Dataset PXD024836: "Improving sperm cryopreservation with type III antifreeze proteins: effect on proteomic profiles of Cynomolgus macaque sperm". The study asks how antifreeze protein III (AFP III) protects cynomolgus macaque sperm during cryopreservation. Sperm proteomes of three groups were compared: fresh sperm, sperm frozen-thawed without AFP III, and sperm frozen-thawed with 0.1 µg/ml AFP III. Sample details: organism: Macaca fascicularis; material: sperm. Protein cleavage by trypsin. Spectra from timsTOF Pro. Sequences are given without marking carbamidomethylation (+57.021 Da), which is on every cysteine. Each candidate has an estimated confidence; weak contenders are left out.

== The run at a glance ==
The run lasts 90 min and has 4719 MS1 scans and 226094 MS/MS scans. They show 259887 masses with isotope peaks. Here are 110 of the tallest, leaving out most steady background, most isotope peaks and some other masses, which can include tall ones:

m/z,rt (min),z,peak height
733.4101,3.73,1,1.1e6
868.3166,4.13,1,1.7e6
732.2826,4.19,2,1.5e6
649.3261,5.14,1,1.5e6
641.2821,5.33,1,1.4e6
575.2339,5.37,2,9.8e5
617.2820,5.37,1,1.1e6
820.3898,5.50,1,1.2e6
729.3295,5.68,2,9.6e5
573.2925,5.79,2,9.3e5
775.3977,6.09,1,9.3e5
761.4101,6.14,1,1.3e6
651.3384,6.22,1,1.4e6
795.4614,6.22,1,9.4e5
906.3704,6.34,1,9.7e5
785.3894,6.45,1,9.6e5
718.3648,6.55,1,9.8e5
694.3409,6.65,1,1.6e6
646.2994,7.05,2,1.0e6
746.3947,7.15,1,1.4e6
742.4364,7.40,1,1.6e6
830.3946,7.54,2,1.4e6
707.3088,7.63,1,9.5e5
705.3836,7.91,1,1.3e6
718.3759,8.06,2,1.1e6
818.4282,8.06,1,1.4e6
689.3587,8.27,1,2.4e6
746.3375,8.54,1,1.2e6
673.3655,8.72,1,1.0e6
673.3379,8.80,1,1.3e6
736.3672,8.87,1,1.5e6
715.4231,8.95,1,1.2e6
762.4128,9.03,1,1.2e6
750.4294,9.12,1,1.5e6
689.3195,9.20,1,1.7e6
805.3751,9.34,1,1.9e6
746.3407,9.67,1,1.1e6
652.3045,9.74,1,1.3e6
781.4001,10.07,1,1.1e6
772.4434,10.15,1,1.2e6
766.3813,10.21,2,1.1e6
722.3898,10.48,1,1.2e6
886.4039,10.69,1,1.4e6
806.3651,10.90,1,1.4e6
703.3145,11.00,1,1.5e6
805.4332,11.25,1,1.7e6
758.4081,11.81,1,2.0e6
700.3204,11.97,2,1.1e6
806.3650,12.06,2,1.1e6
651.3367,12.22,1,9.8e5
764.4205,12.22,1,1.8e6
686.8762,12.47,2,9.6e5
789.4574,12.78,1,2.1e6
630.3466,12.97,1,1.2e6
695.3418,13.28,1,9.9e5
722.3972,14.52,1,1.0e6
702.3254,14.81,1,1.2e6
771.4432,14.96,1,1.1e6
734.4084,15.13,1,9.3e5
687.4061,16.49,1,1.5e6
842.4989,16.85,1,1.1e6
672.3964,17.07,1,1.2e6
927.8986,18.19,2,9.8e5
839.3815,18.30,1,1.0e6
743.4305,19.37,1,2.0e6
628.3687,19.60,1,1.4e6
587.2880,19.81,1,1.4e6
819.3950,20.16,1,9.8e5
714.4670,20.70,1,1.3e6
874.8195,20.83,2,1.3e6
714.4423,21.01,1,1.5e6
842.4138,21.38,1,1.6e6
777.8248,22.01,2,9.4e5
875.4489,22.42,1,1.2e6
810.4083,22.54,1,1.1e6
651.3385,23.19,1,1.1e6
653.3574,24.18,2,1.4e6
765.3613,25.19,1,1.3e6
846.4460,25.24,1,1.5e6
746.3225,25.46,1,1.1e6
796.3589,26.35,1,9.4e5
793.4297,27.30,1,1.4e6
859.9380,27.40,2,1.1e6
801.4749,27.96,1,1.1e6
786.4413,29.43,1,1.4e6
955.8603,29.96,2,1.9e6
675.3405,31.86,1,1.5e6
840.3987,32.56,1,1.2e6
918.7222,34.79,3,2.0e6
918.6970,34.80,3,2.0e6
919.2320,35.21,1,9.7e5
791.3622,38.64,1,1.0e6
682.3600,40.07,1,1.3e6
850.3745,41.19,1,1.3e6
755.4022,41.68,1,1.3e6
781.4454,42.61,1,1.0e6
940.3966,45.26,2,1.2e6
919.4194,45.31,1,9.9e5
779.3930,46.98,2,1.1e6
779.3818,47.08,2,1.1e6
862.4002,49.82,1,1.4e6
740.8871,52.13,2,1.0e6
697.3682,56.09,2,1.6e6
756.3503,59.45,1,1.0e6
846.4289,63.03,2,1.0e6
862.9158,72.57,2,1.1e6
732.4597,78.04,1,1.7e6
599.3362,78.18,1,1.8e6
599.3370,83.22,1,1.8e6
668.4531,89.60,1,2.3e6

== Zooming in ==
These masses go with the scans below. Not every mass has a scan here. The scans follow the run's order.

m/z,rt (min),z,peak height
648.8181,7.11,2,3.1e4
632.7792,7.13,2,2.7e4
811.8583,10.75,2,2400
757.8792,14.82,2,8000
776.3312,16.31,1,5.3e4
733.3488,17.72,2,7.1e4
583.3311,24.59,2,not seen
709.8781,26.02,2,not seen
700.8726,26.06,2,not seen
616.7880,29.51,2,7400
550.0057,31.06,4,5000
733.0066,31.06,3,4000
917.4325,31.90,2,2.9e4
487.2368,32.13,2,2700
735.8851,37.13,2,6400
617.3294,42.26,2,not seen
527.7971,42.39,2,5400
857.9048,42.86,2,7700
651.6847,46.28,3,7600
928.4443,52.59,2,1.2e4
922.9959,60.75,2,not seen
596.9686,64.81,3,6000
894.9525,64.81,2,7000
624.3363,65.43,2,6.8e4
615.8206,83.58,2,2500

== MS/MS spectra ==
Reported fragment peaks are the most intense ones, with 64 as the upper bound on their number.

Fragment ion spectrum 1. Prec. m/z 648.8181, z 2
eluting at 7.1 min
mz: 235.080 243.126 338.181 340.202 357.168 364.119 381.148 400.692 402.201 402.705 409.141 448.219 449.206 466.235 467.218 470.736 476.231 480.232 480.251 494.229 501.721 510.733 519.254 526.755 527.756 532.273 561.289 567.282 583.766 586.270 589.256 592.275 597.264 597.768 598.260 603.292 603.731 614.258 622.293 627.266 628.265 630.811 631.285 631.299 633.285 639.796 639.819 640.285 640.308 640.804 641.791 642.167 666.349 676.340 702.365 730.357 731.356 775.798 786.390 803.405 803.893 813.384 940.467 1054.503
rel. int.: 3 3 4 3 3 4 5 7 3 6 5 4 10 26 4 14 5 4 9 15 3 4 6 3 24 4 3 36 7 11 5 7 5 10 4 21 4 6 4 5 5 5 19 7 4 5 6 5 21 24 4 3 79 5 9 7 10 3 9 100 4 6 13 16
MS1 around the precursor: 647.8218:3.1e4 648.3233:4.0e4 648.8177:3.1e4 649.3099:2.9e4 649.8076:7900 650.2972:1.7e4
Fragment ions:
* 338.181 = y2
* 480.251 = y4
* 567.282 = y5
* 666.349 = y6
* 803.405 = y7
* 940.467 = y8
* 470.736 = y8²⁺
* 1054.503 = y9
* 527.756 = y9²⁺
* 592.275 = y10²⁺
* 494.229 = b4
* 631.285 = b5
* 730.357 = b6
* 480.232 = b9²⁺
* 583.766 = y10-NH3²⁺
* 614.258 = b5-NH3
* 357.168 = b6-NH3²⁺
* 466.235 = a4
* 603.292 = a5
* 639.819 = precursor-H2O²⁺
* 640.308 = precursor-NH3²⁺
* 381.148 = internal-ENH
* 640.804 = precursor-NH3²⁺ isotope
ID: LENHHVSAAYR
Posterior probability: 99%

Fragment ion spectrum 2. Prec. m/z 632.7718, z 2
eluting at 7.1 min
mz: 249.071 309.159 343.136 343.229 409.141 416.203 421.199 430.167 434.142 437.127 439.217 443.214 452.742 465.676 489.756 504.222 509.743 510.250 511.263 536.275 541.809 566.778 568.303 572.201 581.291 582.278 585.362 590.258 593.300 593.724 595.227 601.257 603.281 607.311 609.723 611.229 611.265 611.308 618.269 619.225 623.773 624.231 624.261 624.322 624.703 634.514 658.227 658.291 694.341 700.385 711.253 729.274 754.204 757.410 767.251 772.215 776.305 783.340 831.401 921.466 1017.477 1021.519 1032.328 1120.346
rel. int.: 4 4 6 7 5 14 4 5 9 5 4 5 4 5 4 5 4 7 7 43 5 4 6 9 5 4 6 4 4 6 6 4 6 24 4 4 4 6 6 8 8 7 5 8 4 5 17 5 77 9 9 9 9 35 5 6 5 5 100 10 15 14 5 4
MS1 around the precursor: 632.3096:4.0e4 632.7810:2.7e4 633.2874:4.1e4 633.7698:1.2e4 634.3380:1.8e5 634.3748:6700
Fragment ions:
* 536.275 = y4
* 607.311 = y5
* 694.341 = y6
* 831.401 = y7
* 416.203 = y7²⁺
* 1017.477 = y8
* 434.142 = b3
* 658.227 = b5
* 729.274 = b6
* 711.253 = b6-H2O
* 624.261 = precursor-NH3²⁺
ID: SCWHSAPYTR
Posterior probability: 99%

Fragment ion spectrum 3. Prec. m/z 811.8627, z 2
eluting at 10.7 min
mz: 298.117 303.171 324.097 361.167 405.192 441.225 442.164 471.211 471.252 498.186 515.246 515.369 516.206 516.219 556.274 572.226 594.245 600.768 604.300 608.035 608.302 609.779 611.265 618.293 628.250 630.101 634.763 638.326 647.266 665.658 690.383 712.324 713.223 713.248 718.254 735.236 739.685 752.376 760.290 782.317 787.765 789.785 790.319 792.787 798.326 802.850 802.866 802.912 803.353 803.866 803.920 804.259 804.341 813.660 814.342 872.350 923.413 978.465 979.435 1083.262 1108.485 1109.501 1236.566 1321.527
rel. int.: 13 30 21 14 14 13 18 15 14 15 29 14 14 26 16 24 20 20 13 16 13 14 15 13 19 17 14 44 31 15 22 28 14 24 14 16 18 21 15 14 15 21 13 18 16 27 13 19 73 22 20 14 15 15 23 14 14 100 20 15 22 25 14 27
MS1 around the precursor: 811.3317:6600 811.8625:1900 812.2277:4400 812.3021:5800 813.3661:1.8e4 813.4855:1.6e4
Fragment ions:
* 638.326 = y5
* 752.376 = y6
* 978.465 = y8
* 618.293 = y10²⁺
* 516.219 = b5
* 609.779 = y10-NH3²⁺
* 802.866 = precursor-H2O²⁺
* 803.353 = precursor-NH3²⁺
ID: SGGWQEPENPHTQR
Posterior probability: 75%

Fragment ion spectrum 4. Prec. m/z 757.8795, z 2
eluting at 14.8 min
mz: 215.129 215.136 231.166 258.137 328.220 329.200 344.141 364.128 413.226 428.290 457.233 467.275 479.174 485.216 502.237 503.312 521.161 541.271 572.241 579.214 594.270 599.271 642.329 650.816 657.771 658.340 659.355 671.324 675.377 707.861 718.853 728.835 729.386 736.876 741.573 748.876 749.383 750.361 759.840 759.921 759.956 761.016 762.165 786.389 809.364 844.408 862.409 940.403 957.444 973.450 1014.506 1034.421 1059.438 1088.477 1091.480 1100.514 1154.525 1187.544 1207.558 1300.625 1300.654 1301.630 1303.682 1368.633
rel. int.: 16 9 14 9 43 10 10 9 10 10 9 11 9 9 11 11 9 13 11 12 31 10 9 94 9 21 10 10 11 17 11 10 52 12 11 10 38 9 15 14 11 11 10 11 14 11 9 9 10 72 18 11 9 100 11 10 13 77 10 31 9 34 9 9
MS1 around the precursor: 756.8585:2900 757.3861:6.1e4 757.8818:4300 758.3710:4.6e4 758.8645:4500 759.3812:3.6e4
Fragment ions:
* 658.340 = y5
* 729.386 = y6
* 844.408 = y7
* 973.450 = y8
* 1088.477 = y9
* 1187.544 = y10
* 594.270 = y10²⁺
* 1300.625 = y11
* 650.816 = y11²⁺
* 215.136 = b2
* 328.220 = b3
* 485.216 = y4-NH3
* 748.876 = precursor-H2O²⁺
* 344.141 = internal-VDE
* 1301.630 = y11 isotope
ID: TILVDEDARPEEK
Posterior probability: 99%

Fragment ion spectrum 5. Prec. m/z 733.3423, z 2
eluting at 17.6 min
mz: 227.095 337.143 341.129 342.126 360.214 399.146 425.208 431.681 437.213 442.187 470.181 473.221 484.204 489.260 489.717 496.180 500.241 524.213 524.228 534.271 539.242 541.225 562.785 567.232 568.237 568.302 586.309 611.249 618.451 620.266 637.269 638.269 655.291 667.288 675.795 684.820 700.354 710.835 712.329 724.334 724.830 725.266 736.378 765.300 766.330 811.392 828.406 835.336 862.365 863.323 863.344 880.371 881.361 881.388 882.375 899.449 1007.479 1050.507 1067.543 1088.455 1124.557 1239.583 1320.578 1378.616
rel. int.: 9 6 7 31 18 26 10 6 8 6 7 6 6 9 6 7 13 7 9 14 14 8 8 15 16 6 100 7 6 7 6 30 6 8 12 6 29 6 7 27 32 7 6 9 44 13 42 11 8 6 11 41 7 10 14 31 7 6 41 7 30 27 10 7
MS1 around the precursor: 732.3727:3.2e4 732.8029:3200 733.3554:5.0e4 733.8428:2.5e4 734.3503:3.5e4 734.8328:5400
Fragment ions:
* 489.260 = y4
* 586.309 = y5
* 700.354 = y6
* 828.406 = y7
* 899.449 = y8
* 1067.543 = y10
* 534.271 = y10²⁺
* 1124.557 = y11
* 562.785 = y11²⁺
* 1239.583 = y12
* 684.820 = y13²⁺
* 342.126 = b3
* 399.146 = b4
* 567.232 = b6
* 638.269 = b7
* 766.330 = b8
* 880.371 = b9
* 568.302 = y5-H2O
* 811.392 = y7-NH3
* 1050.507 = y10-NH3
* 620.266 = b7-H2O
* 862.365 = b9-H2O
* 863.344 = b9-NH3
* 1088.455 = b11-H2O
* 539.242 = a6
* 724.334 = precursor-H2O²⁺
* 724.830 = precursor-NH3²⁺
ID: PEDGPAAQNPENVK
Posterior probability: 99%

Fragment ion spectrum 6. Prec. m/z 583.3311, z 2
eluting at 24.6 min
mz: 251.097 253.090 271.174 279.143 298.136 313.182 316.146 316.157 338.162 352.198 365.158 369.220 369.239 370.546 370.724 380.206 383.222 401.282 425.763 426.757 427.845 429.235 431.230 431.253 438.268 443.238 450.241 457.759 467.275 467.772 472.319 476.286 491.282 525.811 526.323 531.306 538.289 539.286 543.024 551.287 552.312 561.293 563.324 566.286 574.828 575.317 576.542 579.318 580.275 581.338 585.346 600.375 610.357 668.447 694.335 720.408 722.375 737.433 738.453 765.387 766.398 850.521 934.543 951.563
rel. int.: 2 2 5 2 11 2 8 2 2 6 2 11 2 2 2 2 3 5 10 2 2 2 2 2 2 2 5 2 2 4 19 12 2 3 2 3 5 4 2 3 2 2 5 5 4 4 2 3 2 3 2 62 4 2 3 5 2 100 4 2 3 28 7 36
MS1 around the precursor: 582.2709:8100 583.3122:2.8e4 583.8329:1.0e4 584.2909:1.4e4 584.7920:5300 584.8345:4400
Fragment ions:
* 401.282 = y3
* 472.319 = y4
* 600.375 = y5
* 737.433 = y6
* 369.220 = y6²⁺
* 850.521 = y7
* 425.763 = y7²⁺
* 951.563 = y8
* 476.286 = y8²⁺
* 316.146 = b3
* 429.235 = b4
* 566.286 = b5
* 694.335 = b6
* 765.387 = b7
* 271.174 = y2-NH3
* 720.408 = y6-NH3
* 934.543 = y8-NH3
* 467.275 = y8-H2O²⁺
* 467.772 = y8-NH3²⁺
* 298.136 = b3-H2O
* 538.289 = a5
* 313.182 = internal-QAL
* 450.241 = internal-LHQA
ID: DVTLHQALLR
Posterior probability: 99%

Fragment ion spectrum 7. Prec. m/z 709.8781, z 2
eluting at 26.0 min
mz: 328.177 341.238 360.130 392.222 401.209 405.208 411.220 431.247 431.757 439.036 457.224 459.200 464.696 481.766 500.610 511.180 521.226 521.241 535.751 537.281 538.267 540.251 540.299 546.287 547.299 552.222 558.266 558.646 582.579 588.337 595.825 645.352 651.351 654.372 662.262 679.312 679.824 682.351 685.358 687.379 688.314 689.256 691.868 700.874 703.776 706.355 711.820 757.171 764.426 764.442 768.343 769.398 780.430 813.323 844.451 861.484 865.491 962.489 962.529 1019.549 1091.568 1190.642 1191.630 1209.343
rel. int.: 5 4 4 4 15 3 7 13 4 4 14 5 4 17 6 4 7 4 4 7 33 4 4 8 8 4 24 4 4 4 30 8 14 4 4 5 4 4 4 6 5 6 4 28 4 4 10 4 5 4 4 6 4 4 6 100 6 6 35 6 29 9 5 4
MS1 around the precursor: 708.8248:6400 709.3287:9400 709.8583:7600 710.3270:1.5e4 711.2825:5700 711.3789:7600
Fragment ions:
* 401.209 = y3
* 538.267 = y4
* 651.351 = y5
* 764.442 = y6
* 861.484 = y7
* 431.247 = y7²⁺
* 962.529 = y8
* 481.766 = y8²⁺
* 1091.568 = y9
* 546.287 = y9²⁺
* 1190.642 = y10
* 595.825 = y10²⁺
* 645.352 = y11²⁺
* 328.177 = b3
* 457.224 = b4
* 558.266 = b5
* 521.241 = y4-NH3
* 844.451 = y7-NH3
* 537.281 = y9-H2O²⁺
* 540.251 = b5-H2O
* 700.874 = precursor-H2O²⁺
* 687.379 = internal-PLLHPE
ID: EVVETPLLHPER
Posterior probability: 99%

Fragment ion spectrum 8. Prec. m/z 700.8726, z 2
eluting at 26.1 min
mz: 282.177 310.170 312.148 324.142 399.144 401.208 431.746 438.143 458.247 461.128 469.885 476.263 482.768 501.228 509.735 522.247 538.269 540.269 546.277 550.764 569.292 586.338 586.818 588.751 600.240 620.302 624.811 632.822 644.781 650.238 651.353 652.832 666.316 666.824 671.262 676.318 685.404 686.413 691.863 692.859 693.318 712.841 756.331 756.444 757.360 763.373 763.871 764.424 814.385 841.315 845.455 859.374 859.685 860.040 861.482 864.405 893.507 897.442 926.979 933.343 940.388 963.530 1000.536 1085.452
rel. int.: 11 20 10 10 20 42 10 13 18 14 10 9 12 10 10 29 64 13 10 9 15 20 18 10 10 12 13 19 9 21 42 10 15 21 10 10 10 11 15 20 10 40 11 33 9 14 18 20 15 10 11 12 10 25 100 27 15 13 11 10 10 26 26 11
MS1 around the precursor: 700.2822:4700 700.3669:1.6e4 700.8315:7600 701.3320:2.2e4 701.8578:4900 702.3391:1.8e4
Fragment ions: none made
ID: no peptide assigned

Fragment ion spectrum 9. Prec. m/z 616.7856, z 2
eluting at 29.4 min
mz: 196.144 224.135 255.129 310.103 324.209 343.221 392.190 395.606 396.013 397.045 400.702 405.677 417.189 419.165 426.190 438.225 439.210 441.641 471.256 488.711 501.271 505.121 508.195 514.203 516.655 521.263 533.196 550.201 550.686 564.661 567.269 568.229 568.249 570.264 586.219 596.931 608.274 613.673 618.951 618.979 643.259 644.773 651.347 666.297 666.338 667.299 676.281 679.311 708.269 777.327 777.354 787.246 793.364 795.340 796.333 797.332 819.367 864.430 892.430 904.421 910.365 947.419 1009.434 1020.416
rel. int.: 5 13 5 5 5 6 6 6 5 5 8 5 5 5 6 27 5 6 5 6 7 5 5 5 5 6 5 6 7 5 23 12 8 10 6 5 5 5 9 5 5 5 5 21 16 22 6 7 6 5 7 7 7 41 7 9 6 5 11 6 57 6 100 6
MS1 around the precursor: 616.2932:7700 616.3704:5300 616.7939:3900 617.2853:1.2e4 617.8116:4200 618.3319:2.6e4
Fragment ions: none made
ID: unidentified

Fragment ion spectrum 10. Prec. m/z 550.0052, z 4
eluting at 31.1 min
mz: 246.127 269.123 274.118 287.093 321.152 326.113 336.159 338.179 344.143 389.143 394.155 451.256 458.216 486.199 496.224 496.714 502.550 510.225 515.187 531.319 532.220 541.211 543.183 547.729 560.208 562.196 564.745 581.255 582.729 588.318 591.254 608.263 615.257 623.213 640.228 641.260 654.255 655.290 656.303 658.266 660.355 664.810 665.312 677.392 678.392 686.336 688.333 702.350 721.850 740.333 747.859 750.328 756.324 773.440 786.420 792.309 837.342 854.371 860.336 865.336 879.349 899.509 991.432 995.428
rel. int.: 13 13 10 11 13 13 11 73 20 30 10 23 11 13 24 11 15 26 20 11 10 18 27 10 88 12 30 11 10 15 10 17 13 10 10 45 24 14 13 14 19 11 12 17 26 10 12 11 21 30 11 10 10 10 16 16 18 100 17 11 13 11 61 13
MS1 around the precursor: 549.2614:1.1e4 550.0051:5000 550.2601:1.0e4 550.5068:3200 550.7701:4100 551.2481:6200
Fragment ions:
* 338.179 = y2
* 510.225 = y4
* 641.260 = y5
* 740.333 = y6
* 854.371 = y7
* 991.432 = y8
* 496.224 = y8²⁺
* 564.745 = y9²⁺
* 608.263 = y10²⁺
* 664.810 = y11²⁺
* 274.118 = b2
* 389.143 = b3
* 560.208 = b5
* 756.324 = b7
* 321.152 = y2-NH3
* 837.342 = y7-NH3
* 656.303 = y11-NH3²⁺
* 543.183 = b5-NH3
* 640.228 = b6-NH3
* 246.127 = a2
* 269.123 = internal-GNP
* 287.093 = internal-DGN
* 665.312 = y11²⁺ isotope
ID: CIDGNPVLLSHHNVMGDYR
Posterior probability: 99%

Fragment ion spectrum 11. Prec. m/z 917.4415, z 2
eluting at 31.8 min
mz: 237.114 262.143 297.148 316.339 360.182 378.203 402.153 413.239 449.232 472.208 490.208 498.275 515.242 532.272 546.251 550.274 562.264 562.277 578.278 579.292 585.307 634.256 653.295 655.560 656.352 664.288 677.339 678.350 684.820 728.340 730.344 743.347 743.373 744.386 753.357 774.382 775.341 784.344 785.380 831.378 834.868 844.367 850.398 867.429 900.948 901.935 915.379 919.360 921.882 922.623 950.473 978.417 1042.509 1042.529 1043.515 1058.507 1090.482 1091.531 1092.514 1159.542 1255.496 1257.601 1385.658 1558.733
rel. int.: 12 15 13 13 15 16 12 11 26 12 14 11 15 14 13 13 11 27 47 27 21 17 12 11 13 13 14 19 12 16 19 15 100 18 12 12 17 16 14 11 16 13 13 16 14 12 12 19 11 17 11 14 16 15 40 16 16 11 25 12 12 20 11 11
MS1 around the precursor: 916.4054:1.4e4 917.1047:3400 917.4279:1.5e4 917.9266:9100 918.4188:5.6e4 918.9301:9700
Fragment ions:
* 498.275 = y4
* 585.307 = y5
* 656.352 = y6
* 743.373 = y7
* 1042.529 = y10
* 579.292 = y11²⁺
* 1385.658 = y13
* 785.380 = y15²⁺
* 378.203 = b3
* 449.232 = b4
* 578.278 = b5
* 677.339 = b6
* 1091.531 = b10
* 684.820 = y13-NH3²⁺
* 774.382 = b7-H2O
* 831.378 = b8-H2O
* 728.340 = b14-H2O²⁺
* 413.239 = internal-IAEV
ID: TYIAEVDGEISASHVSR
Posterior probability: 99%

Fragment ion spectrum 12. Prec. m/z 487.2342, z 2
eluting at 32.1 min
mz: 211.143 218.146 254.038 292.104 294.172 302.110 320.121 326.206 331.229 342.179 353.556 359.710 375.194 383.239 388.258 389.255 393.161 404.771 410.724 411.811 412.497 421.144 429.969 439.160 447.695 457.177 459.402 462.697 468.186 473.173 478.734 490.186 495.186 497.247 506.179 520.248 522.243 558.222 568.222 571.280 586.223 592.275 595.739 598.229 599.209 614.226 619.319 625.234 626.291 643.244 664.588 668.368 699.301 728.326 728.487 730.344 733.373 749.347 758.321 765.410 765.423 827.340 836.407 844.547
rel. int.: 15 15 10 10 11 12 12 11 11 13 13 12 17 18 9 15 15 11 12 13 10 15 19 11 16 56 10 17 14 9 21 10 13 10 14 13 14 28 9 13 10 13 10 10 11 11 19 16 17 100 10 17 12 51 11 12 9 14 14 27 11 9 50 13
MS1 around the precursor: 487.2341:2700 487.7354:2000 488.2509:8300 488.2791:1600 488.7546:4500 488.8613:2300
Fragment ions:
* 218.146 = y2
* 331.229 = y3
* 388.258 = y4
* 836.407 = y8
* 457.177 = b4
* 586.223 = b5
* 643.244 = b6
* 292.104 = b3-H2O
* 439.160 = b4-H2O
* 568.222 = b5-H2O
* 625.234 = b6-H2O
* 558.222 = a5
* 478.734 = precursor-NH3²⁺
* 320.121 = internal-DGF
ID: HDGFEGLAK
Posterior probability: 95%

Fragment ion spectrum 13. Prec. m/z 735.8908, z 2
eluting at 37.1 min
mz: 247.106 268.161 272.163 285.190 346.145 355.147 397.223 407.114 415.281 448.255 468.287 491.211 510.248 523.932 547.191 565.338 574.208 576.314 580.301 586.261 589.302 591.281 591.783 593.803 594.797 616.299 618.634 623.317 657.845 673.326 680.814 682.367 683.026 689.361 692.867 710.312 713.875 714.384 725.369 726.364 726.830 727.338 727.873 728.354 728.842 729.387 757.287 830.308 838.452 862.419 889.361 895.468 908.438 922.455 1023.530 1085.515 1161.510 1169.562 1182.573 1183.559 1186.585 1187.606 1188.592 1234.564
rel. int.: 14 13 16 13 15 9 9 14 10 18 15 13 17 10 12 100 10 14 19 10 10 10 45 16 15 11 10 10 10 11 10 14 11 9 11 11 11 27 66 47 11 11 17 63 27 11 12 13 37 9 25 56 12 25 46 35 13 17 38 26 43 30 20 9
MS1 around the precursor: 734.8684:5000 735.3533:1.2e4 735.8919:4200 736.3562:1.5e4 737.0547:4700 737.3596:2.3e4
Fragment ions:
* 468.287 = y4
* 565.338 = y5
* 725.369 = y6
* 838.452 = y7
* 895.468 = y8
* 1023.530 = y9
* 1186.585 = y10
* 593.803 = y10²⁺
* 285.190 = b2
* 448.255 = b3
* 576.314 = b4
* 1169.562 = y10-NH3
* 268.161 = b2-NH3
* 616.299 = b5-NH3
* 729.387 = b6-NH3
* 1182.573 = b10-NH3
ID: LK(carb)YQGLCPPVPR
Posterior probability: 70%
Other candidates: (carb)-LKYQGLCPPVPR (15%)

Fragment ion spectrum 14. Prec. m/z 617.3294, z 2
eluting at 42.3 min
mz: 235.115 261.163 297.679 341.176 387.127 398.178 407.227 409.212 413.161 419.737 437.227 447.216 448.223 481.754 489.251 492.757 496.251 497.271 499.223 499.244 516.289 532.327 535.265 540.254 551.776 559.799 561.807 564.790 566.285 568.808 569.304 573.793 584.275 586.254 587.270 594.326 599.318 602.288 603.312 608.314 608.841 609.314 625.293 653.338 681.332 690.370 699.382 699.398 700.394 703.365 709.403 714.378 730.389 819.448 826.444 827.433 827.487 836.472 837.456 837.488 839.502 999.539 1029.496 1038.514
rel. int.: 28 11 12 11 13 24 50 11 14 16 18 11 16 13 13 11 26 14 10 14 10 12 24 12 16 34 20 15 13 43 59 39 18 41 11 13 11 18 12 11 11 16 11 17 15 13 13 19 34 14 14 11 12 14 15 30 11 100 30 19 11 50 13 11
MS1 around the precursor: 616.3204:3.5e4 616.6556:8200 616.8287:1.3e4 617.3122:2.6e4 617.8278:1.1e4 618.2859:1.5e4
Fragment ions:
* 407.227 = y3
* 836.472 = y7
* 999.539 = y8
* 568.808 = y9²⁺
* 235.115 = b2
* 398.178 = b3
* 499.223 = b4
* 586.254 = b5
* 827.433 = b7
* 819.448 = y7-NH3
* 559.799 = y9-H2O²⁺
* 681.332 = b6-H2O
* 535.265 = b9-H2O²⁺
* 608.314 = precursor-H2O²⁺
* 569.304 = y9²⁺ isotope
ID: PHYTSLKPYK
Posterior probability: 99%

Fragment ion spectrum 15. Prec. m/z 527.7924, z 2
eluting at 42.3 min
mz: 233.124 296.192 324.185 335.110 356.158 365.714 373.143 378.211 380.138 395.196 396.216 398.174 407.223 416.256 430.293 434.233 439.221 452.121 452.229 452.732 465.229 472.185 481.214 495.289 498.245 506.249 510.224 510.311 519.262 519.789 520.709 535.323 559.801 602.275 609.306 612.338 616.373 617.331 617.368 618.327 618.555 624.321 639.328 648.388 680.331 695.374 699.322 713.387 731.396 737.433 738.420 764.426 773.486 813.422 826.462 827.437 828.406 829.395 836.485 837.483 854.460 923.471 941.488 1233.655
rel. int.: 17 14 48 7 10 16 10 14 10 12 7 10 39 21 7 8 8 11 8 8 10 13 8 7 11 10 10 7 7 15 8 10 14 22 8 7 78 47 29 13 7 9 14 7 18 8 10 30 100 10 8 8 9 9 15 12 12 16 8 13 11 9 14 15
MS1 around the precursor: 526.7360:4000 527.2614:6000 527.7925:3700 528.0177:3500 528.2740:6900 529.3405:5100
Fragment ions:
* 416.256 = y3
* 616.373 = y5
* 731.396 = y6
* 941.488 = y8
* 324.185 = b3
* 439.221 = b4
* 639.328 = b6
* 713.387 = y6-H2O
* 826.462 = y7-H2O
* 827.437 = y7-NH3
* 923.471 = y8-H2O
* 296.192 = a3
ID: LN(-nh3)IDSIIQR
Posterior probability: 25%

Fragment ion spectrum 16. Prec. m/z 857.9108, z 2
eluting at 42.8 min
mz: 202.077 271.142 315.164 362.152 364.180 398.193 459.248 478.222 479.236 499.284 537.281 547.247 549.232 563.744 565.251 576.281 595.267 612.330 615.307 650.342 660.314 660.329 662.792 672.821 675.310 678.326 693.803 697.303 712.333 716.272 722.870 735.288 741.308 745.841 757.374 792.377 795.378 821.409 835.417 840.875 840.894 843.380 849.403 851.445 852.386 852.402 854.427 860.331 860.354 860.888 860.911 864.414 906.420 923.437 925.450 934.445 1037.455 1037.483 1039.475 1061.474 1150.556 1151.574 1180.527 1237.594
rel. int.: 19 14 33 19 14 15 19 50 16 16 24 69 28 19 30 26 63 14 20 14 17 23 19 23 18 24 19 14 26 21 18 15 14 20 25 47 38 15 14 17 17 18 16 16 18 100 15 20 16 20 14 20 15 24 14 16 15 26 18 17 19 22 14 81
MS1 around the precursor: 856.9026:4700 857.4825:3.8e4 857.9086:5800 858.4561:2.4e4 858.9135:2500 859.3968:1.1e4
Fragment ions:
* 595.267 = y5
* 795.378 = y7
* 852.402 = y8
* 923.437 = y9
* 1037.483 = y10
* 1150.556 = y11
* 1237.594 = y12
* 757.374 = y14²⁺
* 202.077 = b2
* 315.164 = b3
* 478.222 = b4
* 565.251 = b5
* 678.326 = b6
* 792.377 = b7
* 906.420 = y9-NH3
* 547.247 = b5-H2O
* 660.329 = b6-H2O
* 650.342 = a6
* 849.403 = precursor-NH3²⁺
* 364.180 = internal-LYS
ID: SNLYSLNAGSLTMSEK
Posterior probability: 99%

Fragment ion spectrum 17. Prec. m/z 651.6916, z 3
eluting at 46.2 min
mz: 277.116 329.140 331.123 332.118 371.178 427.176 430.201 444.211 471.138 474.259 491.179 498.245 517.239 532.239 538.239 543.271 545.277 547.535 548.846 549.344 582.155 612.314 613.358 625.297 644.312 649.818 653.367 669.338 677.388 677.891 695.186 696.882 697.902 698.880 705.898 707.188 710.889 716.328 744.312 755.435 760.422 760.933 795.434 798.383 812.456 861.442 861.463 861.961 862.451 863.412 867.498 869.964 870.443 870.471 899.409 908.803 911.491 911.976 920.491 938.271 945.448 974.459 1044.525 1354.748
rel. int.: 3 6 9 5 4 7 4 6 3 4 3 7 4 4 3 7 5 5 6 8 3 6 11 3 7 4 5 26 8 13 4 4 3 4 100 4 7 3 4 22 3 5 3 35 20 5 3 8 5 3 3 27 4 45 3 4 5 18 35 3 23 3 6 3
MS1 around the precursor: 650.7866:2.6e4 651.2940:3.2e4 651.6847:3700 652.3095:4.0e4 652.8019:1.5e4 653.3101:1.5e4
Fragment ions:
* 548.846 = y9²⁺
* 613.358 = y10²⁺
* 677.388 = y11²⁺
* 705.898 = y12²⁺
* 755.435 = y13²⁺
* 812.456 = y14²⁺
* 869.964 = y15²⁺
* 920.491 = y16²⁺
* 444.211 = b4
* 543.271 = b5
* 653.367 = y5-NH3
* 867.498 = y7-NH3
* 696.882 = y12-H2O²⁺
* 861.463 = y15-NH3²⁺
* 911.491 = y16-H2O²⁺
* 911.976 = y16-NH3²⁺
* 427.176 = b4-NH3
* 329.140 = internal-DNV
* 331.123 = internal-TDN
* 549.344 = y9²⁺ isotope
* 870.471 = y15²⁺ isotope
ID: ITDNVGQEVITLERPLR
Posterior probability: 99%

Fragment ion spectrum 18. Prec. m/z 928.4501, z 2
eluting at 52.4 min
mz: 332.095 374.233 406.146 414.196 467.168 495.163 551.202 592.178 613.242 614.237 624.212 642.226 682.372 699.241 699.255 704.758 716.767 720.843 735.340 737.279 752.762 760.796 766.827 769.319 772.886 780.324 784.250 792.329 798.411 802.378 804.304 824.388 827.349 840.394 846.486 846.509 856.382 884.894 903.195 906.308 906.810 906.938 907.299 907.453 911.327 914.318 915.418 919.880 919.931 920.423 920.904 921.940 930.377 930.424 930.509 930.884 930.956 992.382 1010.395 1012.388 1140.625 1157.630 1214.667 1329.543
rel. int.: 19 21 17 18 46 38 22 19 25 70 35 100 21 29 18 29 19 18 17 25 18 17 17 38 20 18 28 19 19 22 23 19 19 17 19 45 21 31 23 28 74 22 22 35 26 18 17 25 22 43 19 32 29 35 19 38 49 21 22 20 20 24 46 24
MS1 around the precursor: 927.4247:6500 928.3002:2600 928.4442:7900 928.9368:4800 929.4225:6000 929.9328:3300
Fragment ions:
* 374.233 = y3
* 846.509 = y7
* 1157.630 = y10
* 1214.667 = y11
* 332.095 = b4
* 495.163 = b5
* 642.226 = b6
* 699.255 = b7
* 911.327 = b9
* 1010.395 = b10
* 1140.625 = y10-NH3
* 624.212 = b6-H2O
* 992.382 = b10-H2O
* 467.168 = a5
* 614.237 = a6
* 919.931 = precursor-NH3²⁺
ID: GGGCYFGPDVTSK(carb)ILNK
Posterior probability: 40%

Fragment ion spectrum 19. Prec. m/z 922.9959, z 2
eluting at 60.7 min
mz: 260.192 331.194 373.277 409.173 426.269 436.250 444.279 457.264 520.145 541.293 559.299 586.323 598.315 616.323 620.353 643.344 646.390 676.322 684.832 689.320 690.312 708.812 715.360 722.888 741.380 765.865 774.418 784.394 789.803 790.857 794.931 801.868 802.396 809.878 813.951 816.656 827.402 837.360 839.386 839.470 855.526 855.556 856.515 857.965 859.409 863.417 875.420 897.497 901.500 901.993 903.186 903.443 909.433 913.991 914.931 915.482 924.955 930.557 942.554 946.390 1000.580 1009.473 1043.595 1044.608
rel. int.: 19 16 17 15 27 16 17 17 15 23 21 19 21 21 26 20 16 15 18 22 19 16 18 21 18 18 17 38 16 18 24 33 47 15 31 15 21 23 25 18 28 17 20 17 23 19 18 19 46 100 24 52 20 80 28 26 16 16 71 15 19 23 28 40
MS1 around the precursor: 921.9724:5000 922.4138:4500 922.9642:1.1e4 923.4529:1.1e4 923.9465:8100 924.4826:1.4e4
Fragment ions:
* 260.192 = y2
* 373.277 = y3
* 855.526 = y7
* 942.554 = y8
* 1043.595 = y9
* 559.299 = b6
* 616.323 = b7
* 802.396 = b8
* 903.443 = b9
* 541.293 = b6-H2O
* 598.315 = b7-H2O
* 784.394 = b8-H2O
* 913.991 = precursor-H2O²⁺
ID: LTGSLSGWTSPK(carb)DVILK
Posterior probability: 35%
Other candidates: LTGSLSGWTSPKDVILK(carb) (5%)

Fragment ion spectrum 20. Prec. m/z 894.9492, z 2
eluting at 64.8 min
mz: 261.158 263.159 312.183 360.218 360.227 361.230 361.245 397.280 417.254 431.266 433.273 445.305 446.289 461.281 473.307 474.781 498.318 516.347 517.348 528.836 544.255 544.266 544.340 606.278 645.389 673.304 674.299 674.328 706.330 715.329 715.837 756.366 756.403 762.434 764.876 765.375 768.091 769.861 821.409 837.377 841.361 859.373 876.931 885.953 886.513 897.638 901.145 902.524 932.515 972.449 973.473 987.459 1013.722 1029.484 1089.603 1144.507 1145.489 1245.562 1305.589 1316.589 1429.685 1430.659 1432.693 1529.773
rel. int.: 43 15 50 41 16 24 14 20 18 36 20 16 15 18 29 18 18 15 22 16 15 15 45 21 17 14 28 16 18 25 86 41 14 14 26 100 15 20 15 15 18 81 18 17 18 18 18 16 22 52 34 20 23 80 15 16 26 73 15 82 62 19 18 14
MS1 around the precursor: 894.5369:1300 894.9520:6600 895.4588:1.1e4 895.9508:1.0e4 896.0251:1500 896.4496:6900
Fragment ions:
* 312.183 = y2
* 544.266 = y4
* 673.304 = y5
* 859.373 = y6
* 972.449 = y7
* 1029.484 = y8
* 1144.507 = y9
* 1245.562 = y10
* 1316.589 = y11
* 1429.685 = y12
* 715.329 = y12²⁺
* 764.876 = y13²⁺
* 821.409 = y14²⁺
* 261.158 = b2
* 360.227 = b3
* 473.307 = b4
* 544.340 = b5
* 645.389 = b6
* 841.361 = y6-H2O
* 706.330 = y12-H2O²⁺
* 756.366 = y13-NH3²⁺
* 516.347 = a5
* 885.953 = precursor-H2O²⁺
* 397.280 = internal-LVLA
ID: FLVLATDGLWETMHR
Posterior probability: 99%

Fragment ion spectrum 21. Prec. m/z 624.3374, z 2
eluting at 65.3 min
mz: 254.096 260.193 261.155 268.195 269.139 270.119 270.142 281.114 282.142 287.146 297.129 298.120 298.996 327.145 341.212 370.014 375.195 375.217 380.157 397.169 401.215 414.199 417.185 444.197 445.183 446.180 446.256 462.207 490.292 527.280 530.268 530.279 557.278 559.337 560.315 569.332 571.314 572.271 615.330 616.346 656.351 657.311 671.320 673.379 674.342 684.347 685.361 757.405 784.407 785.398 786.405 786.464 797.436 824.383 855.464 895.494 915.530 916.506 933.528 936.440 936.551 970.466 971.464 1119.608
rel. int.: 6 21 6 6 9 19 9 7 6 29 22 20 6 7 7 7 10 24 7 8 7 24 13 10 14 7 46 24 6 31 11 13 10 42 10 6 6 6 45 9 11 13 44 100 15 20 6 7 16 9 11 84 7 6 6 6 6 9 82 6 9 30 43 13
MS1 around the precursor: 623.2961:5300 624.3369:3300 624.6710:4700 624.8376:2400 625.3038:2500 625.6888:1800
Fragment ions:
* 260.193 = y2
* 375.217 = y3
* 446.256 = y4
* 559.337 = y5
* 673.379 = y6
* 786.464 = y7
* 933.528 = y8
* 1119.608 = y9
* 560.315 = y9²⁺
* 462.207 = b3
* 656.351 = y6-NH3
* 915.530 = y8-H2O
* 916.506 = y8-NH3
* 297.129 = b2-H2O
* 298.120 = b2-NH3
* 444.197 = b3-H2O
* 445.183 = b3-NH3
* 557.278 = b4-H2O
* 671.320 = b5-H2O
* 784.407 = b6-H2O
* 785.398 = b6-NH3
* 970.466 = b8-H2O
* 971.464 = b8-NH3
* 287.146 = a2
* 615.330 = precursor-H2O²⁺
* 261.155 = internal-FI
* 341.212 = internal-INI
* 375.195 = internal-FIN
ID: QWFINIADIK
Posterior probability: 99%

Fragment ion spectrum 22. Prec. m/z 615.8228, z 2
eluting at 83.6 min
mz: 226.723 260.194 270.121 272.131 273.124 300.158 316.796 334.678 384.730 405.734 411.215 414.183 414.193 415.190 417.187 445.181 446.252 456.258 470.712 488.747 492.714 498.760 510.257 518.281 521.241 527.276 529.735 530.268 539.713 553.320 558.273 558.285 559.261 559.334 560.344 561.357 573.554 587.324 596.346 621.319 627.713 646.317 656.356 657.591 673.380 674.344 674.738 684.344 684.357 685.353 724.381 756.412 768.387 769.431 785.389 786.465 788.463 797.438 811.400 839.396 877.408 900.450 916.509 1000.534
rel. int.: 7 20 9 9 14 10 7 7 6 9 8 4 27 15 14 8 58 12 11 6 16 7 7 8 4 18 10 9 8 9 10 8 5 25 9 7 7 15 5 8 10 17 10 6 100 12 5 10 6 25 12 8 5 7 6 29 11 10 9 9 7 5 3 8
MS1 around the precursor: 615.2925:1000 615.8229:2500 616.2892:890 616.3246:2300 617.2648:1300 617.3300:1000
Against scan 21, this peptide measures about 17.03 Da lighter. Recurring here: scan 21's y2, y4, y5, y6 and y7. Shifted by that mass: that scan's b3 to 445.181.
Fragment ions:
* 260.194 = y2
* 446.252 = y4
* 559.334 = y5
* 673.380 = y6
* 786.465 = y7
* 445.181 = b3
* 785.389 = b6
* 656.356 = y6-NH3
* 769.431 = y7-NH3
* 384.730 = y7-H2O²⁺
* 916.509 = y8-NH3
* 839.396 = b7-NH3
* 270.121 = a2
* 417.187 = a3
* 414.193 = internal-NIAD
ID: (pyro)-QWFINIADIK
Posterior probability: 99%

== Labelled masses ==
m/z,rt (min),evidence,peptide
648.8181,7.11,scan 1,LENHHVSAAYR
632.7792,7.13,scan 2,SCWHSAPYTR
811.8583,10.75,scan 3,SGGWQEPENPHTQR (uncertain)
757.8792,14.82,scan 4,TILVDEDARPEEK
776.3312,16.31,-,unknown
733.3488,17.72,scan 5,PEDGPAAQNPENVK
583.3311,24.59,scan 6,DVTLHQALLR
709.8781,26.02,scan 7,EVVETPLLHPER
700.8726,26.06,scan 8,unknown
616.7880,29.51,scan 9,unknown
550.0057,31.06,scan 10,CIDGNPVLLSHHNVMGDYR
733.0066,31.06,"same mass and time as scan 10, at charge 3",CIDGNPVLLSHHNVMGDYR
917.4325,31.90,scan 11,TYIAEVDGEISASHVSR
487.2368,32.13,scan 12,HDGFEGLAK
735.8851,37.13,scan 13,LK(carb)YQGLCPPVPR (site uncertain)
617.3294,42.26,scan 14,PHYTSLKPYK
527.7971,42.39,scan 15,LN(-nh3)IDSIIQR (only a guess)
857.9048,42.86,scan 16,SNLYSLNAGSLTMSEK
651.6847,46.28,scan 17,ITDNVGQEVITLERPLR
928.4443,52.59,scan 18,GGGCYFGPDVTSK(carb)ILNK (only a guess)
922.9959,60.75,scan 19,LTGSLSGWTSPK(carb)DVILK (only a guess)
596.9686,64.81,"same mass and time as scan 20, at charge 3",FLVLATDGLWETMHR
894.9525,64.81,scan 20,FLVLATDGLWETMHR
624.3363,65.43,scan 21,QWFINIADIK
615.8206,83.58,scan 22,(pyro)-QWFINIADIK